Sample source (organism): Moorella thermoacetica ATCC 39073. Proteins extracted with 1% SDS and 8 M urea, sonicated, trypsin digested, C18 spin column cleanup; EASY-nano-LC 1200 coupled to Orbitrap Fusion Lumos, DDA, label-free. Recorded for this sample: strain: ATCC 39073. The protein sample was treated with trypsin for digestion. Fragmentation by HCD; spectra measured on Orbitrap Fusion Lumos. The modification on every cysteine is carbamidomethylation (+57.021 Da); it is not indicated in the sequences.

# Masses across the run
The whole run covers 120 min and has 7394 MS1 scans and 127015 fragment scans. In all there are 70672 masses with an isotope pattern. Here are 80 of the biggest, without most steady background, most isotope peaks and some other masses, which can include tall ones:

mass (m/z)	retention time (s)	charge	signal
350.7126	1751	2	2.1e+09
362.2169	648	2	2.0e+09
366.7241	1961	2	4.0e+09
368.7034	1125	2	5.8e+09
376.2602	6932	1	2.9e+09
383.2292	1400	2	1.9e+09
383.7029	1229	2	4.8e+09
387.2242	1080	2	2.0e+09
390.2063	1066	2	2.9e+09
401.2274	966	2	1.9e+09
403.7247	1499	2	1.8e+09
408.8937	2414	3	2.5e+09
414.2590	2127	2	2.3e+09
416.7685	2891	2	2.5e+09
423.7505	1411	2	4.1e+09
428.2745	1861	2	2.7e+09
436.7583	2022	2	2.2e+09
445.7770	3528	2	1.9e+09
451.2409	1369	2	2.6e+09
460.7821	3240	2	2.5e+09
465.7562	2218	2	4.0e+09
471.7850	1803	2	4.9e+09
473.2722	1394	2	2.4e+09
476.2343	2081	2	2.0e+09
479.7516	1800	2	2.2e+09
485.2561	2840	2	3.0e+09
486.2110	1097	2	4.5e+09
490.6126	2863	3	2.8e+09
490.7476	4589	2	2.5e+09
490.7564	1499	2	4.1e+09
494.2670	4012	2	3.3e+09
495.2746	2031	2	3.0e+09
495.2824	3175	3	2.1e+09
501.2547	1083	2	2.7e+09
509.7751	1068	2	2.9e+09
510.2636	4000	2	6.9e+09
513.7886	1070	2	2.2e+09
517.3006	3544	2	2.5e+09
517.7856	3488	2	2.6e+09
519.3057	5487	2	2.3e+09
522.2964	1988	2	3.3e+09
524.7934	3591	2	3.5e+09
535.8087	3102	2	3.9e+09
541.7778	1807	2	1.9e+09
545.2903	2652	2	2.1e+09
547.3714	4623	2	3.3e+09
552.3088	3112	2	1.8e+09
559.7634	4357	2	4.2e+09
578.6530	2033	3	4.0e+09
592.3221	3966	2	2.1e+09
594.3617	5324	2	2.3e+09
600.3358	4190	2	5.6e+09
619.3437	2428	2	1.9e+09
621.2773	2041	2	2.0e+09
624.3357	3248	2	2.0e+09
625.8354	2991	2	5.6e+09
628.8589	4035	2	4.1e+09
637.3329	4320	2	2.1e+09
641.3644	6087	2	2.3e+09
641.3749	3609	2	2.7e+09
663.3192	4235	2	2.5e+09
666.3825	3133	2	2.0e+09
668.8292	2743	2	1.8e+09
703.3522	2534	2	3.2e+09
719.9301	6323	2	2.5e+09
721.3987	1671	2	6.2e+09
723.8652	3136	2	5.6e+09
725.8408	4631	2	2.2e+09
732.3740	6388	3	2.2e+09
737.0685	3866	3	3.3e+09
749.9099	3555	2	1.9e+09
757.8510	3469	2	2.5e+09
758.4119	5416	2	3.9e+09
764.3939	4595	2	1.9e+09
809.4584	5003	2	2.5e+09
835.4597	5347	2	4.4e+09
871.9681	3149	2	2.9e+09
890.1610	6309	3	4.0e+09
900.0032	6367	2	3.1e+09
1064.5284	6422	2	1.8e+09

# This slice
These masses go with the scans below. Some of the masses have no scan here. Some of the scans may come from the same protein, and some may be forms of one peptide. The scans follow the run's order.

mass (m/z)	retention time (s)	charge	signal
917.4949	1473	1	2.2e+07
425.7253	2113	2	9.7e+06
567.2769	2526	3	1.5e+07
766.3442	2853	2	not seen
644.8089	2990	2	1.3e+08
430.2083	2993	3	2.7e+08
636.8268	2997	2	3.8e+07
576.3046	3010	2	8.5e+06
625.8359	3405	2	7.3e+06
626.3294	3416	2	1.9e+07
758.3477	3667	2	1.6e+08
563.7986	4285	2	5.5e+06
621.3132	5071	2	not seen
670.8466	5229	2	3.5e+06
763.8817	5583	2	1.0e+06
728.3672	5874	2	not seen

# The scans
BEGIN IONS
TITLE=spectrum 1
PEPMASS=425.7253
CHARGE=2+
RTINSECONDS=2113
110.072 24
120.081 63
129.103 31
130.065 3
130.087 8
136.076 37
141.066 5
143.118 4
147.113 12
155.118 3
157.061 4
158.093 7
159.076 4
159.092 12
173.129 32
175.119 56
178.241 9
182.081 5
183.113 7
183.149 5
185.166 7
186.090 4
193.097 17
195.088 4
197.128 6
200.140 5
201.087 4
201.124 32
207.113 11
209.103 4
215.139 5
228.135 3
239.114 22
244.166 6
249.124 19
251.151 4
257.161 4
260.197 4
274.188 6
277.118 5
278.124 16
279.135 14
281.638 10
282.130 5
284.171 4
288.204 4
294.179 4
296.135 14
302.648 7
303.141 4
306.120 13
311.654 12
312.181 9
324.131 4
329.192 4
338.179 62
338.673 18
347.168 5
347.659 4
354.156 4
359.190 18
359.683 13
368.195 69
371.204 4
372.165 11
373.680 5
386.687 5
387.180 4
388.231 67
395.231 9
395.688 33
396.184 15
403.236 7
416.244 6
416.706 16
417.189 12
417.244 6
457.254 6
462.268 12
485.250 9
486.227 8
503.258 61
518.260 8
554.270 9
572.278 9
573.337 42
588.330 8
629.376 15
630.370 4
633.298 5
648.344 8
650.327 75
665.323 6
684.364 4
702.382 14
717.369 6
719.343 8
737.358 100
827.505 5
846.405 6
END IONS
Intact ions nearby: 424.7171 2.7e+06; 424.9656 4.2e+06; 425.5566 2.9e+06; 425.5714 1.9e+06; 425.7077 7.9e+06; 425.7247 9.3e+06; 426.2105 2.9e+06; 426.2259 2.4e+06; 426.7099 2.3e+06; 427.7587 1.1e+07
Sequence: ISFDNVR (secure, 99%)
Ion assignments: 120.081 -> immonium F, 158.093 -> y(1)-NH3, 173.129 -> a(2), 175.119 -> y(1), 183.113 -> b(2)-H2O, 201.124 -> b(2), 257.161 -> y(2)-NH3, 274.188 -> y(2), 371.204 -> y(3)-NH3, 388.231 -> y(3), 485.250 -> y(4)-H2O, 486.227 -> y(4)-NH3, 503.258 -> y(4), 633.298 -> y(5)-NH3, 650.327 -> y(5), 719.343 -> y(6)-H2O, 737.358 -> y(6)

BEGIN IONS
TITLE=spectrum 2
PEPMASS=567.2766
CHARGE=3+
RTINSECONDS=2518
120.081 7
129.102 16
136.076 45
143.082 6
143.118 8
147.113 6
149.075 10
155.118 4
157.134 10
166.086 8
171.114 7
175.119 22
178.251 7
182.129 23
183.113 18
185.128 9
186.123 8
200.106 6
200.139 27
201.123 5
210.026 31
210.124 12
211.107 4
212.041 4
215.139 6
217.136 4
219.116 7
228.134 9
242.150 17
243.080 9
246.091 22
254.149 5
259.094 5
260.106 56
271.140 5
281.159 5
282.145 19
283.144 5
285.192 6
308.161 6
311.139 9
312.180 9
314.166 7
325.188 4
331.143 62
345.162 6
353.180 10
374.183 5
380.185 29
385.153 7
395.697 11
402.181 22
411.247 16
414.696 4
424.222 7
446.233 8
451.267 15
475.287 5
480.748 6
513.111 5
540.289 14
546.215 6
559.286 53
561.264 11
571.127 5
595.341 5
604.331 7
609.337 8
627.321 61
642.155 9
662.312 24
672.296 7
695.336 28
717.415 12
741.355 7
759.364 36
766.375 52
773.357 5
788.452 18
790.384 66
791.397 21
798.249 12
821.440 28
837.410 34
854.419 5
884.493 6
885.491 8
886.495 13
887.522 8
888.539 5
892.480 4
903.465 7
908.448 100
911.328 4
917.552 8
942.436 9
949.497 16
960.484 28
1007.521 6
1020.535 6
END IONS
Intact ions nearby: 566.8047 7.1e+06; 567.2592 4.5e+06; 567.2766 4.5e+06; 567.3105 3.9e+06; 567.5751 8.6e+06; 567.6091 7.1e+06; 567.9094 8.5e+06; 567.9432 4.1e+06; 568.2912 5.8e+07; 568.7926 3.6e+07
Sequence: GKYFLMGGSPTDNNAK (secure, 99%)
Ion assignments: 120.081 -> immonium F, 129.102 -> y(1)-H2O, 136.076 -> immonium Y, 147.113 -> y(1), 186.123 -> b(2), 200.139 -> y(2)-H2O, 201.123 -> y(2)-NH3, 380.185 -> y(7) 2+, 414.696 -> y(8)-H2O 2+, 446.233 -> y(4), 561.264 -> y(5), 609.337 -> b(5), 662.312 -> y(6), 741.355 -> y(7)-H2O, 759.364 -> y(7), 837.410 -> b(8)-NH3, 854.419 -> b(8), 942.436 -> y(10)-H2O

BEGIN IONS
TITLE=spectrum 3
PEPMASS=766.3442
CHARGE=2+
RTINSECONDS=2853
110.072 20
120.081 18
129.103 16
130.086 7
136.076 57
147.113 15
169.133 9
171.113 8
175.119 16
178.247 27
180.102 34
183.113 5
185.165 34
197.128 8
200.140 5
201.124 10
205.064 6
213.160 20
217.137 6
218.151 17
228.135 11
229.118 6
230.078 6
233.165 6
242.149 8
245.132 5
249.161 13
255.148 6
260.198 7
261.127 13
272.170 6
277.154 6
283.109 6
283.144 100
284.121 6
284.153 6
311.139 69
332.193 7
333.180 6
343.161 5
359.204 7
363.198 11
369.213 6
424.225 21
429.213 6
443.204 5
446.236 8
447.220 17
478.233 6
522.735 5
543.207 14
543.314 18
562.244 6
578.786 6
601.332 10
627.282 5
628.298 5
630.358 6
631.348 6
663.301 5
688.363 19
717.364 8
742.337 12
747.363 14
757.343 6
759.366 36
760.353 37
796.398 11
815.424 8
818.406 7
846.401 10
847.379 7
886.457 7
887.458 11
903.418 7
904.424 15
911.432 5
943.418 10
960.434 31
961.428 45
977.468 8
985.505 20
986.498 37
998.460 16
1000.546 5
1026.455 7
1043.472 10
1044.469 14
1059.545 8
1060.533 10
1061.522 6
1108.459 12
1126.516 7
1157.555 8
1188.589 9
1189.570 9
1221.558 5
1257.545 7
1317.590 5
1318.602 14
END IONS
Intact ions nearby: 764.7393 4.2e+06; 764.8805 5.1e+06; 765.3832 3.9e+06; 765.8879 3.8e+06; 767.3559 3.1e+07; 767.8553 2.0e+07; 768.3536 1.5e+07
Sequence: YFLM(+15.99)GGSPTDNN(+0.98)AK (favoured, 65%); or YFLM(+15.99)GGSPTDN(+0.98)NAK (outside chance, 30%)
The fragments leave the site open.
Ion assignments (best match): 120.081 -> immonium F, 129.103 -> y(1)-H2O, 130.086 -> y(1)-NH3, 136.076 -> immonium Y, 147.113 -> y(1), 200.140 -> y(2)-H2O, 201.124 -> y(2)-NH3, 218.151 -> y(2), 283.144 -> a(2), 311.139 -> b(2), 333.180 -> y(3), 343.161 -> int. GSPT, 424.225 -> b(3), 429.213 -> y(4)-H2O, 447.220 -> y(4), 543.207 -> int. PTDNN(+0.98), 562.244 -> y(5), 663.301 -> y(6), 742.337 -> y(7)-H2O, 757.343 -> parent-H2O 2+, 760.353 -> y(7), 847.379 -> y(8), 943.418 -> y(10)-H2O, 961.428 -> y(10), 1044.469 -> y(11)-CH4SO, 1108.459 -> y(11), 1157.555 -> y(12)-CH4SO, 1221.558 -> y(12)

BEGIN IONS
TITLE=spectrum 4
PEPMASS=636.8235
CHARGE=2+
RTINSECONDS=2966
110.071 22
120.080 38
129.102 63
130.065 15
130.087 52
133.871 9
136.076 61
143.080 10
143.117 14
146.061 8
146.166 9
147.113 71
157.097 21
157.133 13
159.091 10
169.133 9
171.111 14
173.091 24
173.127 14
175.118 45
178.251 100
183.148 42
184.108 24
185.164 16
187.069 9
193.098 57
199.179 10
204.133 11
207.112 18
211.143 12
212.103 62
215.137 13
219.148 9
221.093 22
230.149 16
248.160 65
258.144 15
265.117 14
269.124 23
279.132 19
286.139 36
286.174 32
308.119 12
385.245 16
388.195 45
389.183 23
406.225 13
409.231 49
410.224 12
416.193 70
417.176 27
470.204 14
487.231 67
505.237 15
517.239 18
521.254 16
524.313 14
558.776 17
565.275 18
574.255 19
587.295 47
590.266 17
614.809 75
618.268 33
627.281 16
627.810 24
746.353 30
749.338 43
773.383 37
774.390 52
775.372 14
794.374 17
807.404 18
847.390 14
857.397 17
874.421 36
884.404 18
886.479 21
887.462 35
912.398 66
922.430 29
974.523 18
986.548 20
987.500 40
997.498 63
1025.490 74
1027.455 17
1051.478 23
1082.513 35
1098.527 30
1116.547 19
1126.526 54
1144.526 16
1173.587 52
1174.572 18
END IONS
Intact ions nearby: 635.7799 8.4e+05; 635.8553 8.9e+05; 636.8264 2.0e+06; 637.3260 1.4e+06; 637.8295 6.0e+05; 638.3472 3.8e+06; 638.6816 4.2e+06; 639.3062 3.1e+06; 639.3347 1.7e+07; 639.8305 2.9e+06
Sequence: VGELQAEYLTK, carrying a sodium ion in place of a proton (+21.982 Da) at an undetermined site (probable, 90%)
Ion assignments: 129.102 -> a(2), 130.087 -> y(1)-NH3, 136.076 -> immonium Y, 147.113 -> y(1), 157.097 -> b(2), 230.149 -> y(2)-H2O, 248.160 -> y(2), 258.144 -> a(3), 286.139 -> b(3), 524.313 -> y(4), 558.776 -> y(9) 2+, 587.295 -> y(10) 2+, 627.810 -> parent-H2O 2+, 749.338 -> b(7), 857.397 -> y(7)-NH3, 874.421 -> y(7), 884.404 -> a(8), 912.398 -> b(8), 987.500 -> y(8), 997.498 -> a(9), 1025.490 -> b(9), 1098.527 -> y(9)-H2O, 1116.547 -> y(9), 1126.526 -> b(10), 1173.587 -> y(10)

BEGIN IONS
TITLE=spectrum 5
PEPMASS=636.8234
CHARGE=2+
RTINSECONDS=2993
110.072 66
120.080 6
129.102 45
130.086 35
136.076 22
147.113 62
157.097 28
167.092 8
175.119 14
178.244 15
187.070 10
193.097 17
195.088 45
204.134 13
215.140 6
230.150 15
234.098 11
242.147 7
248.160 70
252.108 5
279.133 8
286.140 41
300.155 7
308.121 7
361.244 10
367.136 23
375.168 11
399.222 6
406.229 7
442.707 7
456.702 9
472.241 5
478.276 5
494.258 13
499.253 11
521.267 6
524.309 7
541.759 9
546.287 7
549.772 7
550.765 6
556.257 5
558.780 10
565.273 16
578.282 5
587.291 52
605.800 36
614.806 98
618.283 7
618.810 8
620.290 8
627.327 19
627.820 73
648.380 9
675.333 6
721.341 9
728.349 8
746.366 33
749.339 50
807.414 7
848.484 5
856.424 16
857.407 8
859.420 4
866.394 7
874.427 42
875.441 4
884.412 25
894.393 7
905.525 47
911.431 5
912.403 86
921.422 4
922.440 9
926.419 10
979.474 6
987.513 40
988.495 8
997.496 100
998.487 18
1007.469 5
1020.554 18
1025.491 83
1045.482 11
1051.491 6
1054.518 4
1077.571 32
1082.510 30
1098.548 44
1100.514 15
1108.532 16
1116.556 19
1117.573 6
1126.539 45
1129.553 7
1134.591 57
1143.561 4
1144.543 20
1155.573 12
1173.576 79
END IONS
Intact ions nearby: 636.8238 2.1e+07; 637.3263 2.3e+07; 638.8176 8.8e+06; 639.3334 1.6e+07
The same precursor as scan 4 and at about the same time. The peaks in common include that scan's y(2), y(4), y(7), y(8), y(9), y(9) 2+, y(10) and y(10) 2+.
Sequence: VGELQAEYLTK with a sodium ion in place of a proton (+21.982 Da); the site is not settled (probable, 90%)
Ion assignments: 129.102 -> a(2), 130.086 -> y(1)-NH3, 136.076 -> immonium Y, 147.113 -> y(1), 157.097 -> b(2), 187.070 -> int. GE, 215.140 -> int. LT, 230.150 -> y(2)-H2O, 248.160 -> y(2), 286.140 -> b(3), 300.155 -> int. GEL, 361.244 -> y(3), 399.222 -> b(4), 494.258 -> y(8) 2+, 524.309 -> y(4), 549.772 -> y(9)-H2O 2+, 558.780 -> y(9) 2+, 578.282 -> y(10)-H2O 2+, 587.291 -> y(10) 2+, 627.820 -> parent-H2O 2+, 675.333 -> y(5), 746.366 -> y(6), 749.339 -> b(7), 856.424 -> y(7)-H2O, 857.407 -> y(7)-NH3, 874.427 -> y(7), 884.412 -> a(8), 894.393 -> b(8)-H2O, 912.403 -> b(8), 987.513 -> y(8), 997.496 -> a(9), 1025.491 -> b(9), 1098.548 -> y(9)-H2O, 1108.532 -> b(10)-H2O, 1116.556 -> y(9), 1126.539 -> b(10), 1155.573 -> y(10)-H2O, 1173.576 -> y(10)

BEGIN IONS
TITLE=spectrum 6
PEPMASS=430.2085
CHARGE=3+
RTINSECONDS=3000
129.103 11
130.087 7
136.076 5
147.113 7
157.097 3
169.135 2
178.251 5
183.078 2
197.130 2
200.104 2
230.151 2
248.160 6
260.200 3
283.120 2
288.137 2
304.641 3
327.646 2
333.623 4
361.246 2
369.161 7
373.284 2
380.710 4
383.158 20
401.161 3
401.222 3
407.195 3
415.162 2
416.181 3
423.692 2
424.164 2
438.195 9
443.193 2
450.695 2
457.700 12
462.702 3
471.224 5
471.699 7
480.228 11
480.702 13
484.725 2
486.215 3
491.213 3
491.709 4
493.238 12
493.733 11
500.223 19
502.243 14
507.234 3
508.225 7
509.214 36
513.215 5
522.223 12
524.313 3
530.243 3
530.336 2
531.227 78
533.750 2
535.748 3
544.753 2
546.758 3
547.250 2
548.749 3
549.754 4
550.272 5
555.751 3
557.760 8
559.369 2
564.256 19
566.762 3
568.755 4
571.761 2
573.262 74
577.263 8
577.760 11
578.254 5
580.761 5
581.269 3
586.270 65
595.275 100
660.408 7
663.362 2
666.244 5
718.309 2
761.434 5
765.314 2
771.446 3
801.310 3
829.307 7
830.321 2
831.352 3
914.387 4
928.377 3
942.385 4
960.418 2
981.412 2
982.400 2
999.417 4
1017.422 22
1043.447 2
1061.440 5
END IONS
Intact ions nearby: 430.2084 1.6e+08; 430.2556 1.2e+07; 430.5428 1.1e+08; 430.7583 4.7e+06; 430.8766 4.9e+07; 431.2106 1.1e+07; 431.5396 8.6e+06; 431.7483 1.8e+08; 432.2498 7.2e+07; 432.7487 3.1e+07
Relative to scan 4, the neutral mass is about 15.97 Da heavier. The peaks in common include that scan's b(2), y(1), y(2) and y(4). Moved by the same mass, divided by the ion's charge: that scan's b(7) to 765.314, b(8) to 928.377, y(9) 2+ to 566.762, y(10) 2+ to 595.275.
Sequence: VGELQAEYLTK with a calcium ion in place of two protons (+37.947 Da) (unlocalised) (probable, 90%)
Ion assignments: 129.103 -> a(2), 130.087 -> y(1)-NH3, 136.076 -> immonium Y, 147.113 -> y(1), 157.097 -> b(2), 230.151 -> y(2)-H2O, 248.160 -> y(2), 361.246 -> y(3), 524.313 -> y(4), 557.760 -> y(9)-H2O 2+, 566.762 -> y(9) 2+, 586.270 -> y(10)-H2O 2+, 595.275 -> y(10) 2+, 765.314 -> b(7), 928.377 -> b(8)

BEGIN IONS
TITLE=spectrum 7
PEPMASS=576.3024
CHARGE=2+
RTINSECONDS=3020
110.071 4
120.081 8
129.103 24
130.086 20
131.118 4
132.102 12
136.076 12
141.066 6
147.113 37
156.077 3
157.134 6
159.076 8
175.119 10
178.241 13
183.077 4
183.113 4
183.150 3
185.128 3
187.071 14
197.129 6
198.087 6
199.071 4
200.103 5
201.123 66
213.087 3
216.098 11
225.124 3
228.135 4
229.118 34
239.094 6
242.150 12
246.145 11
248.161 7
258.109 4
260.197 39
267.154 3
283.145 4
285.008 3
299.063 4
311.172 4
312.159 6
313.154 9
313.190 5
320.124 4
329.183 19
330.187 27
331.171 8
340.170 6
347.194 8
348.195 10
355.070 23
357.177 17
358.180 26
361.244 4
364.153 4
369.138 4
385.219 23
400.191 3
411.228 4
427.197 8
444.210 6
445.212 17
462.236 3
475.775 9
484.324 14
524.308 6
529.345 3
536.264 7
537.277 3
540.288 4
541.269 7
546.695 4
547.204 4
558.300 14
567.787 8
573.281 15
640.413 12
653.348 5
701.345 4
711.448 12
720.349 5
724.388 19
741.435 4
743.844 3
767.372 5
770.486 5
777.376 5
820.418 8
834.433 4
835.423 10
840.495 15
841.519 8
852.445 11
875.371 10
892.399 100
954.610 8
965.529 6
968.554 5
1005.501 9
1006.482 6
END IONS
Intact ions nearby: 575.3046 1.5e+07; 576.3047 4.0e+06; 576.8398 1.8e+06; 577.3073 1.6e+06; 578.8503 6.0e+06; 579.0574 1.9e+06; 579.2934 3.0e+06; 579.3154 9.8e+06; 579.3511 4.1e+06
Compared with scan 5, this peptide measures about 121.04 Da lighter. Recurring here: that scan's y(1), y(2), y(3) and y(4).
Sequence: GELQAEYLTK (secure, 99%)
Ion assignments: 129.103 -> y(1)-H2O, 130.086 -> y(1)-NH3, 136.076 -> immonium Y, 147.113 -> y(1), 159.076 -> a(2), 187.071 -> b(2), 248.161 -> y(2), 361.244 -> y(3), 524.308 -> y(4), 567.787 -> parent-NH3 2+, 653.348 -> y(5), 724.388 -> y(6), 834.433 -> y(7)-H2O, 835.423 -> y(7)-NH3, 852.445 -> y(7), 965.529 -> y(8)

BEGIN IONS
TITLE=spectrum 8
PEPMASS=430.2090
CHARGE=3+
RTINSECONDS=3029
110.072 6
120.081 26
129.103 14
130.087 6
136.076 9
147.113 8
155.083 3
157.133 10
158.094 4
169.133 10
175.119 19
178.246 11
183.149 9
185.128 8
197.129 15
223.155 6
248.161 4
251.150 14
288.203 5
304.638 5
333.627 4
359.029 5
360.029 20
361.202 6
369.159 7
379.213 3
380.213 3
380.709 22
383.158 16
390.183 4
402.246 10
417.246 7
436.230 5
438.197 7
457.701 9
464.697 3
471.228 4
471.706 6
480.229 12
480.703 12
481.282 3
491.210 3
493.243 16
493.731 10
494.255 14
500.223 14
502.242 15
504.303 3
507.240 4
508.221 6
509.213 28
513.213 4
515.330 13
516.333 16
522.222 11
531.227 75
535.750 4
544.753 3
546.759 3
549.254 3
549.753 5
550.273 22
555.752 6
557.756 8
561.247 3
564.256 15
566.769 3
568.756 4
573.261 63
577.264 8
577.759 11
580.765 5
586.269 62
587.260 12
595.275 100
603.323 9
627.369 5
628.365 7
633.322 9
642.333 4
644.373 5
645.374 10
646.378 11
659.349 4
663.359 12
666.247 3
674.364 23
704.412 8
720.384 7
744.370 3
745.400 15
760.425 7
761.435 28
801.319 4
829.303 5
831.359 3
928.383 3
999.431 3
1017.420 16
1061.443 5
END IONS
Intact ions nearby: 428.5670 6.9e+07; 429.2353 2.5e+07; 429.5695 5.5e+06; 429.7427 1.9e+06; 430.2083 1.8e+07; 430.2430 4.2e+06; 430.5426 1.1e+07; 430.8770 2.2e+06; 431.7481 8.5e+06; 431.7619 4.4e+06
The same precursor as scan 6 and at about the same time. A modification may sit on another residue here, which would move the fragments between the two sites. The peaks in common include scan 6's b(8), y(1), y(2), y(9) 2+ and y(10) 2+.
Sequence: VGELQAEYLTK with a calcium ion in place of two protons (+37.947 Da) (unlocalised) (probable, 90%)
Ion assignments: 129.103 -> a(2), 130.087 -> y(1)-NH3, 136.076 -> immonium Y, 147.113 -> y(1), 248.161 -> y(2), 493.243 -> y(8)-H2O 2+, 493.731 -> y(8)-NH3 2+, 502.242 -> y(8) 2+, 557.756 -> y(9)-H2O 2+, 566.769 -> y(9) 2+, 586.269 -> y(10)-H2O 2+, 595.275 -> y(10) 2+, 928.383 -> b(8)

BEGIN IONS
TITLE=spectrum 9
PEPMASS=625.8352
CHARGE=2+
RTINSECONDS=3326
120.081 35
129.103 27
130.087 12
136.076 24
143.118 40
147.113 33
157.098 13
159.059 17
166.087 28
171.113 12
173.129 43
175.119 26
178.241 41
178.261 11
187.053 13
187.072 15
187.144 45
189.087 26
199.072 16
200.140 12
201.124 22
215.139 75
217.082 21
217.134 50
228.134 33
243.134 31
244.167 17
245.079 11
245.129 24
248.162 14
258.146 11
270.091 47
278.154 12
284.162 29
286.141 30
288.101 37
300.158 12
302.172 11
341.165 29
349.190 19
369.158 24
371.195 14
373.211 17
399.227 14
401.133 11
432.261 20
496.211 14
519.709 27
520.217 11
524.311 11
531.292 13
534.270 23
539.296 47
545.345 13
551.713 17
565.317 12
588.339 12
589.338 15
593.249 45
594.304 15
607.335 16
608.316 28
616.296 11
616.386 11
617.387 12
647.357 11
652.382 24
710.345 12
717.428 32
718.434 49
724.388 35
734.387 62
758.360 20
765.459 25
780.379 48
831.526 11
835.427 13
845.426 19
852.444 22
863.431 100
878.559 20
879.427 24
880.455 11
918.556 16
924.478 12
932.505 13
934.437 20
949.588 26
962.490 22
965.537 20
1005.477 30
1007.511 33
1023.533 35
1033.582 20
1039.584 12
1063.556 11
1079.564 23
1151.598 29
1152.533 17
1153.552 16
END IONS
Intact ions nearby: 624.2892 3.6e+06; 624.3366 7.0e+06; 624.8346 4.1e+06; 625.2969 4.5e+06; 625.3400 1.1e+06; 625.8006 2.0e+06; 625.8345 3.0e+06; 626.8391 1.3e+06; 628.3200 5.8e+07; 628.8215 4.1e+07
Against scan 5, the neutral mass is about 21.98 Da lighter. Recurring here: scan 5's b(2), b(3), b(4), y(1), y(2) and y(4). Moved by the same mass: scan 5's y(6) to 724.388, y(7) to 852.444, y(8) to 965.537, y(10) to 1151.598.
Sequence: VGELQAEYLTK (probable, 90%)
Ion assignments: 129.103 -> a(2), 130.087 -> y(1)-NH3, 136.076 -> immonium Y, 147.113 -> y(1), 157.098 -> b(2), 248.162 -> y(2), 258.146 -> a(3), 286.141 -> b(3), 399.227 -> b(4), 524.311 -> y(4), 710.345 -> b(7)-NH3, 724.388 -> y(6), 835.427 -> y(7)-NH3, 852.444 -> y(7), 965.537 -> y(8), 1151.598 -> y(10)
Another precursor seems to contribute: STLALILPHTGK, charge 2, m/z 625.88; its peaks: 189.087 -> b(2), 302.172 -> b(3), 373.211 -> b(4), 539.296 -> y(5), 652.382 -> y(6), 765.459 -> y(7), 949.588 -> y(9)

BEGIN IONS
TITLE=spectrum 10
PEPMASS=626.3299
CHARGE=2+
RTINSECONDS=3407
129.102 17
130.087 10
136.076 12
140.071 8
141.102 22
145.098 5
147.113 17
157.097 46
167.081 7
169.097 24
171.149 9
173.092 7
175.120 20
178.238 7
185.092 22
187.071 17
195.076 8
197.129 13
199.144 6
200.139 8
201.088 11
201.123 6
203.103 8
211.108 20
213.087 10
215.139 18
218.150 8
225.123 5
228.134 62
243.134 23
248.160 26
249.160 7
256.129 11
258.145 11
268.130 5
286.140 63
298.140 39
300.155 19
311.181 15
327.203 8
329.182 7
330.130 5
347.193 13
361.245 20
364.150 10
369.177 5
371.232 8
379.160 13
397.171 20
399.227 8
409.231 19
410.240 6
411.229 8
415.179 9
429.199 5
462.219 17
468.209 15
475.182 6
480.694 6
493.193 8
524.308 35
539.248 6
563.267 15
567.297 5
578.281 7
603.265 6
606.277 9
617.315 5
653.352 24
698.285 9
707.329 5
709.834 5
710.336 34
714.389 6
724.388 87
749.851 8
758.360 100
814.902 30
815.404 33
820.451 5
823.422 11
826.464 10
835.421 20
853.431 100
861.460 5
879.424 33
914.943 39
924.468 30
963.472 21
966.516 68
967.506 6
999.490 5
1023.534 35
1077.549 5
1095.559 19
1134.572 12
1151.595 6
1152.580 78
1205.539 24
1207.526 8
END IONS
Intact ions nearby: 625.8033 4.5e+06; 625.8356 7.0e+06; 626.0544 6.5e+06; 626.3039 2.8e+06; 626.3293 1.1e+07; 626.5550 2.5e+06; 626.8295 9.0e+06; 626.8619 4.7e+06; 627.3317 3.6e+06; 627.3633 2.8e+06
Against scan 9, this peptide measures about 0.99 Da heavier. Recurring here: that scan's b(2), b(3), b(4), y(1), y(2), y(4) and y(6). Shifted by that mass: scan 9's y(7) to 853.431, y(8) to 966.516, y(10) to 1152.580.
Sequence: VGELQ(+0.98)AEYLTK (secure, 99%)
Ion assignments: 129.102 -> a(2), 130.087 -> y(1)-NH3, 136.076 -> immonium Y, 147.113 -> y(1), 157.097 -> b(2), 248.160 -> y(2), 258.145 -> a(3), 268.130 -> b(3)-H2O, 286.140 -> b(3), 300.155 -> int. GEL, 330.130 -> int. Q(+0.98)AE, 361.245 -> y(3), 364.150 -> int. AEY, 371.232 -> a(4), 399.227 -> b(4), 429.199 -> int. GELQ(+0.98), 493.193 -> int. Q(+0.98)AEY, 524.308 -> y(4), 653.352 -> y(5), 710.336 -> b(7)-H2O, 724.388 -> y(6), 835.421 -> y(7)-H2O, 853.431 -> y(7), 966.516 -> y(8), 1077.549 -> y(9)-H2O, 1095.559 -> y(9), 1134.572 -> y(10)-H2O, 1152.580 -> y(10)

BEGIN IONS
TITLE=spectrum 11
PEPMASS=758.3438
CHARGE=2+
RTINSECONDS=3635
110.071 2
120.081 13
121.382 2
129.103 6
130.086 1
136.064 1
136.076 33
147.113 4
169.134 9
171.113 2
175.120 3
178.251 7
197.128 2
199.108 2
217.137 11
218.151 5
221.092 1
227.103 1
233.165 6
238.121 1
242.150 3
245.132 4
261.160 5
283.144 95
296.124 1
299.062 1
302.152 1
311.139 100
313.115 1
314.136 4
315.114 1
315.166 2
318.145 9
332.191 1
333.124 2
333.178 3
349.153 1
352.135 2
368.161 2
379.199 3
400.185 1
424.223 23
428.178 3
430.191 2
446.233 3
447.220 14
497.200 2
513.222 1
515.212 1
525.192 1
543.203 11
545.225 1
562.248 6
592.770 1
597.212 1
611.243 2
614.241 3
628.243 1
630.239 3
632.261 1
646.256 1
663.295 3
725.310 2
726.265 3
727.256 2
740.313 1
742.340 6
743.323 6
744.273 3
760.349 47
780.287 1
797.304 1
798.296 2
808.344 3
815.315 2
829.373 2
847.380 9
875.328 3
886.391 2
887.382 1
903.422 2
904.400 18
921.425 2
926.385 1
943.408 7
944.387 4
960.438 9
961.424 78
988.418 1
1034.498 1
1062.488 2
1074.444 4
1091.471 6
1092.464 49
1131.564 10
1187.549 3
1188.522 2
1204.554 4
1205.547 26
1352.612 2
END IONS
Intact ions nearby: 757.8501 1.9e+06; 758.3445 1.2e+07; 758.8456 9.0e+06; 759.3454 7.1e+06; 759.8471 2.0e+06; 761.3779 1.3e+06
Sequence: YFLMGGSPTDNN(+0.98)AK (uncertain, 55%); or YFLMGGSPTDN(+0.98)NAK (uncertain, 40%)
The fragments leave the site open.
Ion assignments (best match): 120.081 -> immonium F, 129.103 -> y(1)-H2O, 130.086 -> y(1)-NH3, 136.076 -> immonium Y, 147.113 -> y(1), 171.113 -> int. PT-CO, 199.108 -> int. PT, 217.137 -> int. LM-CO, 218.151 -> y(2), 233.165 -> int. FL-CO, 245.132 -> int. LM, 261.160 -> int. FL, 283.144 -> a(2), 296.124 -> int. PTD-H2O, 302.152 -> int. LMG, 311.139 -> b(2), 314.136 -> int. PTD, 315.166 -> y(3)-H2O, 333.124 -> int. MGGS, 333.178 -> y(3), 424.223 -> b(3), 428.178 -> int. PTDN, 430.191 -> y(4)-NH3, 447.220 -> y(4), 543.203 -> int. PTDNN(+0.98), 545.225 -> y(5)-NH3, 562.248 -> y(5), 614.241 -> int. PTDNN(+0.98)A, 663.295 -> y(6), 742.340 -> y(7)-H2O, 743.323 -> y(7)-NH3, 760.349 -> y(7), 829.373 -> y(8)-H2O, 847.380 -> y(8), 886.391 -> y(9)-H2O, 887.382 -> y(9)-NH3, 904.400 -> y(9), 943.408 -> y(10)-H2O, 961.424 -> y(10), 1074.444 -> y(11)-H2O, 1092.464 -> y(11), 1188.522 -> y(12)-NH3, 1205.547 -> y(12), 1352.612 -> y(13)

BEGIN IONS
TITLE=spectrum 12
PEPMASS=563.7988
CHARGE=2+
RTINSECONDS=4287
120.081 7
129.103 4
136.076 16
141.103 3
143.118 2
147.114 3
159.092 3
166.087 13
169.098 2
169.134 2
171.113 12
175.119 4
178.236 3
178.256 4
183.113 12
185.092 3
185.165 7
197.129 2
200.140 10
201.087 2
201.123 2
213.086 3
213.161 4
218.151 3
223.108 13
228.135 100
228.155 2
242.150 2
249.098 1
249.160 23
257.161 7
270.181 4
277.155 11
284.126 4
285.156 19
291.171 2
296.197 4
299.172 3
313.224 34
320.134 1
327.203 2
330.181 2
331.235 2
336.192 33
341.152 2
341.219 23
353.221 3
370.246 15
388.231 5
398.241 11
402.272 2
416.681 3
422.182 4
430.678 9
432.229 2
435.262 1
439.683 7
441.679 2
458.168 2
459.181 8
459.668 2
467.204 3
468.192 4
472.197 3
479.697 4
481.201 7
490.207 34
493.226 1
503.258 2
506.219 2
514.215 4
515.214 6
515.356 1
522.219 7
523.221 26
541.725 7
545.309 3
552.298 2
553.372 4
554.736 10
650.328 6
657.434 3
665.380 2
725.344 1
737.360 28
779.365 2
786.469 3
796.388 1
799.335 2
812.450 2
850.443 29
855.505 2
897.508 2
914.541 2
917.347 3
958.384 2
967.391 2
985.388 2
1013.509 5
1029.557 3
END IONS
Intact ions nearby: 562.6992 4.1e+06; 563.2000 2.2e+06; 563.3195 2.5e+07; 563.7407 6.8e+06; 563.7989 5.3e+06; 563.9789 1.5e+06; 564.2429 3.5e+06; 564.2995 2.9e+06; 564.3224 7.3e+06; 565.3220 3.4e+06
Compared with scan 1, the neutral mass is about 276.15 Da heavier. The peaks in common include scan 1's y(1), y(3), y(4), y(5) and y(6).
Sequence: LYISFDNVR (secure, 99%)
Ion assignments: 120.081 -> immonium F, 136.076 -> immonium Y, 175.119 -> y(1), 249.160 -> a(2), 257.161 -> y(2)-NH3, 277.155 -> b(2), 388.231 -> y(3), 503.258 -> y(4), 650.328 -> y(5), 737.360 -> y(6), 850.443 -> y(7), 1013.509 -> y(8)

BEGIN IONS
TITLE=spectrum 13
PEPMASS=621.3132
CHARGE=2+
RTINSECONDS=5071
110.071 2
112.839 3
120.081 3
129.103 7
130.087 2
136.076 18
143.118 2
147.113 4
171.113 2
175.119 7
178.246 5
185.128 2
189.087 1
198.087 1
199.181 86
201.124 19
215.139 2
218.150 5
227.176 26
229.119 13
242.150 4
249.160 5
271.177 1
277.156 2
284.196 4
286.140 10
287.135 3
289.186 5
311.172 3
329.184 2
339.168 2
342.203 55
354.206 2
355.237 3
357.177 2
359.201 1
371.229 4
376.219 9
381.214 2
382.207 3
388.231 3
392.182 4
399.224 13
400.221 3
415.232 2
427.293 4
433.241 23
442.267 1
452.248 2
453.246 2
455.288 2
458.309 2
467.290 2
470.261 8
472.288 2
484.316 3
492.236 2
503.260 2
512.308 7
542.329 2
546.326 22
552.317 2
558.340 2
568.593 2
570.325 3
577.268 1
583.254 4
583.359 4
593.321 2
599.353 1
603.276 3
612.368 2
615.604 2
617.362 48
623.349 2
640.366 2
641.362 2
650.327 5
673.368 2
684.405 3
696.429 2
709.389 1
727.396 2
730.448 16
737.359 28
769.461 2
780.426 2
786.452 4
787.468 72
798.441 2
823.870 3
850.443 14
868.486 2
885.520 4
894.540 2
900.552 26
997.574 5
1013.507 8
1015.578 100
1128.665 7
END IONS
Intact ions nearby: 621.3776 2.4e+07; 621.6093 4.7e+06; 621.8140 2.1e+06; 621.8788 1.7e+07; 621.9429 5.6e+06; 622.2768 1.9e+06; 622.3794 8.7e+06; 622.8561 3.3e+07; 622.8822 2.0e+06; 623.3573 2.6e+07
Against scan 12, the neutral mass is about 115.03 Da heavier. The peaks in common include that scan's y(1), y(3), y(4), y(5), y(6), y(7) and y(8). Shifted by that mass: scan 12's b(2) to 392.182 (b(3) here).
Sequence: DLYISFDNVR (probable, 90%)
Ion assignments: 120.081 -> immonium F, 136.076 -> immonium Y, 175.119 -> y(1), 201.124 -> a(2), 229.119 -> b(2), 388.231 -> y(3), 392.182 -> b(3), 503.260 -> y(4), 650.327 -> y(5), 737.359 -> y(6), 850.443 -> y(7), 1013.507 -> y(8)

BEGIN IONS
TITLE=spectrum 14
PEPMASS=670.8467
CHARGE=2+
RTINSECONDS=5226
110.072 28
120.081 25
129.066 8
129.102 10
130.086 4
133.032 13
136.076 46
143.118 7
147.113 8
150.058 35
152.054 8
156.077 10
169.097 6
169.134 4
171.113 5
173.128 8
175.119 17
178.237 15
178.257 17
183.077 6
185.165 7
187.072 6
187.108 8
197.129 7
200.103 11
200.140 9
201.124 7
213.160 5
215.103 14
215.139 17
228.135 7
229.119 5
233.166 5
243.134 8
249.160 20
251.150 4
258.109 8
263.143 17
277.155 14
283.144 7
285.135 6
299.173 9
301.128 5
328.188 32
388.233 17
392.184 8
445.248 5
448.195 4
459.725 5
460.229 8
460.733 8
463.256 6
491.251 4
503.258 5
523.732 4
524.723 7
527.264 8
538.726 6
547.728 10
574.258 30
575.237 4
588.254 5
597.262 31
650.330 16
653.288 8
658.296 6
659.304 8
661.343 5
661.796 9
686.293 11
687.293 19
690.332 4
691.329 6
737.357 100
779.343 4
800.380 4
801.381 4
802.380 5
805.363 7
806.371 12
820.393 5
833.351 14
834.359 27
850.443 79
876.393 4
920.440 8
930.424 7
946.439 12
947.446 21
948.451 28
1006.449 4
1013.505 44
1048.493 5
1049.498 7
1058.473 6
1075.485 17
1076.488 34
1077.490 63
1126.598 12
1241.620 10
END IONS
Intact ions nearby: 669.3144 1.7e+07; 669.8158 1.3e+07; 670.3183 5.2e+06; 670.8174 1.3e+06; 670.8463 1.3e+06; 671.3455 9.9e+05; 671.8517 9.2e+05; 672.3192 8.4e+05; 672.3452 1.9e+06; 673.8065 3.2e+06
Compared with scan 13, the neutral mass is about 99.07 Da heavier. Recurring here: that scan's y(1), y(3), y(4), y(5), y(6), y(7) and y(8). Moved by the same mass: scan 13's b(2) to 328.188 (b(3) here), b(3) to 491.251 (b(4) here).
Sequence: VDLYISFDNVR (secure, 99%)
Ion assignments: 120.081 -> immonium F, 136.076 -> immonium Y, 175.119 -> y(1), 187.108 -> a(2), 215.103 -> b(2), 328.188 -> b(3), 388.233 -> y(3), 392.184 -> int. DLY, 463.256 -> a(4), 491.251 -> b(4), 503.258 -> y(4), 650.330 -> y(5), 737.357 -> y(6), 850.443 -> y(7), 1013.505 -> y(8), 1049.498 -> b(9)-H2O, 1126.598 -> y(9), 1241.620 -> y(10)

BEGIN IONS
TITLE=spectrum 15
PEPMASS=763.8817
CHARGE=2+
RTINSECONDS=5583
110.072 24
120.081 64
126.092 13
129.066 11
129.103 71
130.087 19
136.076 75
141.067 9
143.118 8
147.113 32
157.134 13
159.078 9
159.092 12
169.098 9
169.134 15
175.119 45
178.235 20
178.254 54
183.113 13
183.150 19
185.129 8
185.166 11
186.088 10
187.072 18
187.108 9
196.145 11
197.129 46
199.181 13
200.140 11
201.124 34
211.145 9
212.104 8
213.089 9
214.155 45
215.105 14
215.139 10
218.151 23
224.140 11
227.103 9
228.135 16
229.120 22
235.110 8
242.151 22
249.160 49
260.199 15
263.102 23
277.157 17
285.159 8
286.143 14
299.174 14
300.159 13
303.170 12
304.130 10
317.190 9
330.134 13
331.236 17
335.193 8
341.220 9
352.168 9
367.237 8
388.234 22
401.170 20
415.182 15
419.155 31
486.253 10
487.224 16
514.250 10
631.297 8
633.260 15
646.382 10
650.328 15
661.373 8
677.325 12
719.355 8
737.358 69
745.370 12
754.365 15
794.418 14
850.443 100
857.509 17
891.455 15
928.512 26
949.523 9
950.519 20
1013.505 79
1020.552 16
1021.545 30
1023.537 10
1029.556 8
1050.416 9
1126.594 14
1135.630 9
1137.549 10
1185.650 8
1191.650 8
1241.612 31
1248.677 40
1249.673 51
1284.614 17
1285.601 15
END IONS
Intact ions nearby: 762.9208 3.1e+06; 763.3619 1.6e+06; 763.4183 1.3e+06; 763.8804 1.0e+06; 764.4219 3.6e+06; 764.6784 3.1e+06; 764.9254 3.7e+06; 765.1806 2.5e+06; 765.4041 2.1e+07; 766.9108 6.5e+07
Relative to scan 14, the neutral mass is about 186.07 Da heavier. Shared peaks include that scan's y(1), y(3), y(5), y(6), y(7), y(8), y(9) and y(10). Shifted by that mass: scan 14's b(2) to 401.170 (b(4) here), b(3) to 514.250 (b(5) here), b(4) to 677.325 (b(6) here).
Sequence: ADVDLYISFDNVR (secure, 99%)
Ion assignments: 120.081 -> immonium F, 136.076 -> immonium Y, 159.078 -> a(2), 175.119 -> y(1), 187.072 -> b(2), 286.143 -> b(3), 388.234 -> y(3), 401.170 -> b(4), 514.250 -> b(5), 650.328 -> y(5), 677.325 -> b(6), 719.355 -> y(6)-H2O, 737.358 -> y(6), 850.443 -> y(7), 1013.505 -> y(8), 1126.594 -> y(9), 1241.612 -> y(10)

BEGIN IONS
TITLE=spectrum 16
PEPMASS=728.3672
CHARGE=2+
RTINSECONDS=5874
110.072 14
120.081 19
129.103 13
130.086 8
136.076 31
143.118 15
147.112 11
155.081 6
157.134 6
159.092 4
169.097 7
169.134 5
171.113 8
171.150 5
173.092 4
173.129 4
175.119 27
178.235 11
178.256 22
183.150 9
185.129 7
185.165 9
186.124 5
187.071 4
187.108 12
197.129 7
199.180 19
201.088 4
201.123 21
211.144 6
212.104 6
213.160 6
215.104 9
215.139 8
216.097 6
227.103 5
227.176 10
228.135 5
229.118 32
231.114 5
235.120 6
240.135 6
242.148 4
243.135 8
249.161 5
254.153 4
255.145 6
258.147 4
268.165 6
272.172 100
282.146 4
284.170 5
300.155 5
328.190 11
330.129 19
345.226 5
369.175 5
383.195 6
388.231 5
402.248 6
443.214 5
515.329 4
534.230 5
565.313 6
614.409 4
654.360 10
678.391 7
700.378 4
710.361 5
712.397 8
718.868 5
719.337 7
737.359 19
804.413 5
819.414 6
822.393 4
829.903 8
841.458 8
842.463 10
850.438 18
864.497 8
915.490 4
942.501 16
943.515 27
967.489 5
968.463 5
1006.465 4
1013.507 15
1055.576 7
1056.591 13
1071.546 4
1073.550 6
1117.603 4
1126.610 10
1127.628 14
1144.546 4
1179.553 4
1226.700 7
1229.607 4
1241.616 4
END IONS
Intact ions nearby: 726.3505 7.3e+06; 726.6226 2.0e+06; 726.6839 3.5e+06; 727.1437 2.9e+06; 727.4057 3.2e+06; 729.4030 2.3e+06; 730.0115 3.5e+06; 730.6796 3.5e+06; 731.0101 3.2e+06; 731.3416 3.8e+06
Relative to scan 15, this peptide measures about 71.03 Da lighter. Shared peaks include that scan's y(1), y(3), y(6), y(7), y(8) and y(10). Shifted by that mass: that scan's b(5) to 443.214 (b(4) here).
Sequence: DVDLYISFDNVR (probable, 90%)
Ion assignments: 120.081 -> immonium F, 136.076 -> immonium Y, 175.119 -> y(1), 187.108 -> a(2), 215.104 -> b(2), 328.190 -> int. VDL, 330.129 -> b(3), 388.231 -> y(3), 443.214 -> b(4), 737.359 -> y(6), 850.438 -> y(7), 1013.507 -> y(8), 1241.616 -> y(10)

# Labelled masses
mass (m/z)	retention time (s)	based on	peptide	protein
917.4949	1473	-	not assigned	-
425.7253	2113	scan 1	ISFDNVR	D-xylose-binding periplasmic protein (Q2RGX1)
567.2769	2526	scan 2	GKYFLMGGSPTDNNAK	D-xylose-binding periplasmic protein (Q2RGX1)
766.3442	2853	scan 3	YFLM(+15.99)GGSPTDNN(+0.98)AK (site uncertain)	D-xylose-binding periplasmic protein (Q2RGX1)
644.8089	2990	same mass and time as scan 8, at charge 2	VGELQAEYLTK + a calcium ion in place of two protons (+37.947 Da) (site open)	D-xylose-binding periplasmic protein (Q2RGX1)
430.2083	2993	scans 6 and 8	VGELQAEYLTK with a calcium ion in place of two protons (+37.947 Da); the site is not settled	D-xylose-binding periplasmic protein (Q2RGX1)
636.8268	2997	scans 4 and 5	VGELQAEYLTK with a sodium ion in place of a proton (+21.982 Da); the site is not settled	D-xylose-binding periplasmic protein (Q2RGX1)
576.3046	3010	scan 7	GELQAEYLTK	D-xylose-binding periplasmic protein (Q2RGX1)
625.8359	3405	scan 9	VGELQAEYLTK	D-xylose-binding periplasmic protein (Q2RGX1)
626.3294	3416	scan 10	VGELQ(+0.98)AEYLTK	D-xylose-binding periplasmic protein (Q2RGX1)
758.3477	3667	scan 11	YFLMGGSPTDNN(+0.98)AK (site uncertain)	D-xylose-binding periplasmic protein (Q2RGX1)
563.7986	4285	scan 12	LYISFDNVR	D-xylose-binding periplasmic protein (Q2RGX1)
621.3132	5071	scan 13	DLYISFDNVR	D-xylose-binding periplasmic protein (Q2RGX1)
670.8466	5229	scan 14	VDLYISFDNVR	D-xylose-binding periplasmic protein (Q2RGX1)
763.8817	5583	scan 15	ADVDLYISFDNVR	D-xylose-binding periplasmic protein (Q2RGX1)
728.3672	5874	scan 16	DVDLYISFDNVR	D-xylose-binding periplasmic protein (Q2RGX1)

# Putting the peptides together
- Scans 1, 2, 3, 4, 5, 6, 7, 8, 9, 10, 11, 12, 13, 14, 15 and 16: 10 peptides of D-xylose-binding periplasmic protein (Moth_2022, Q2RGX1). These scans cover residues 142-165 and 170-185 of its 381 residues.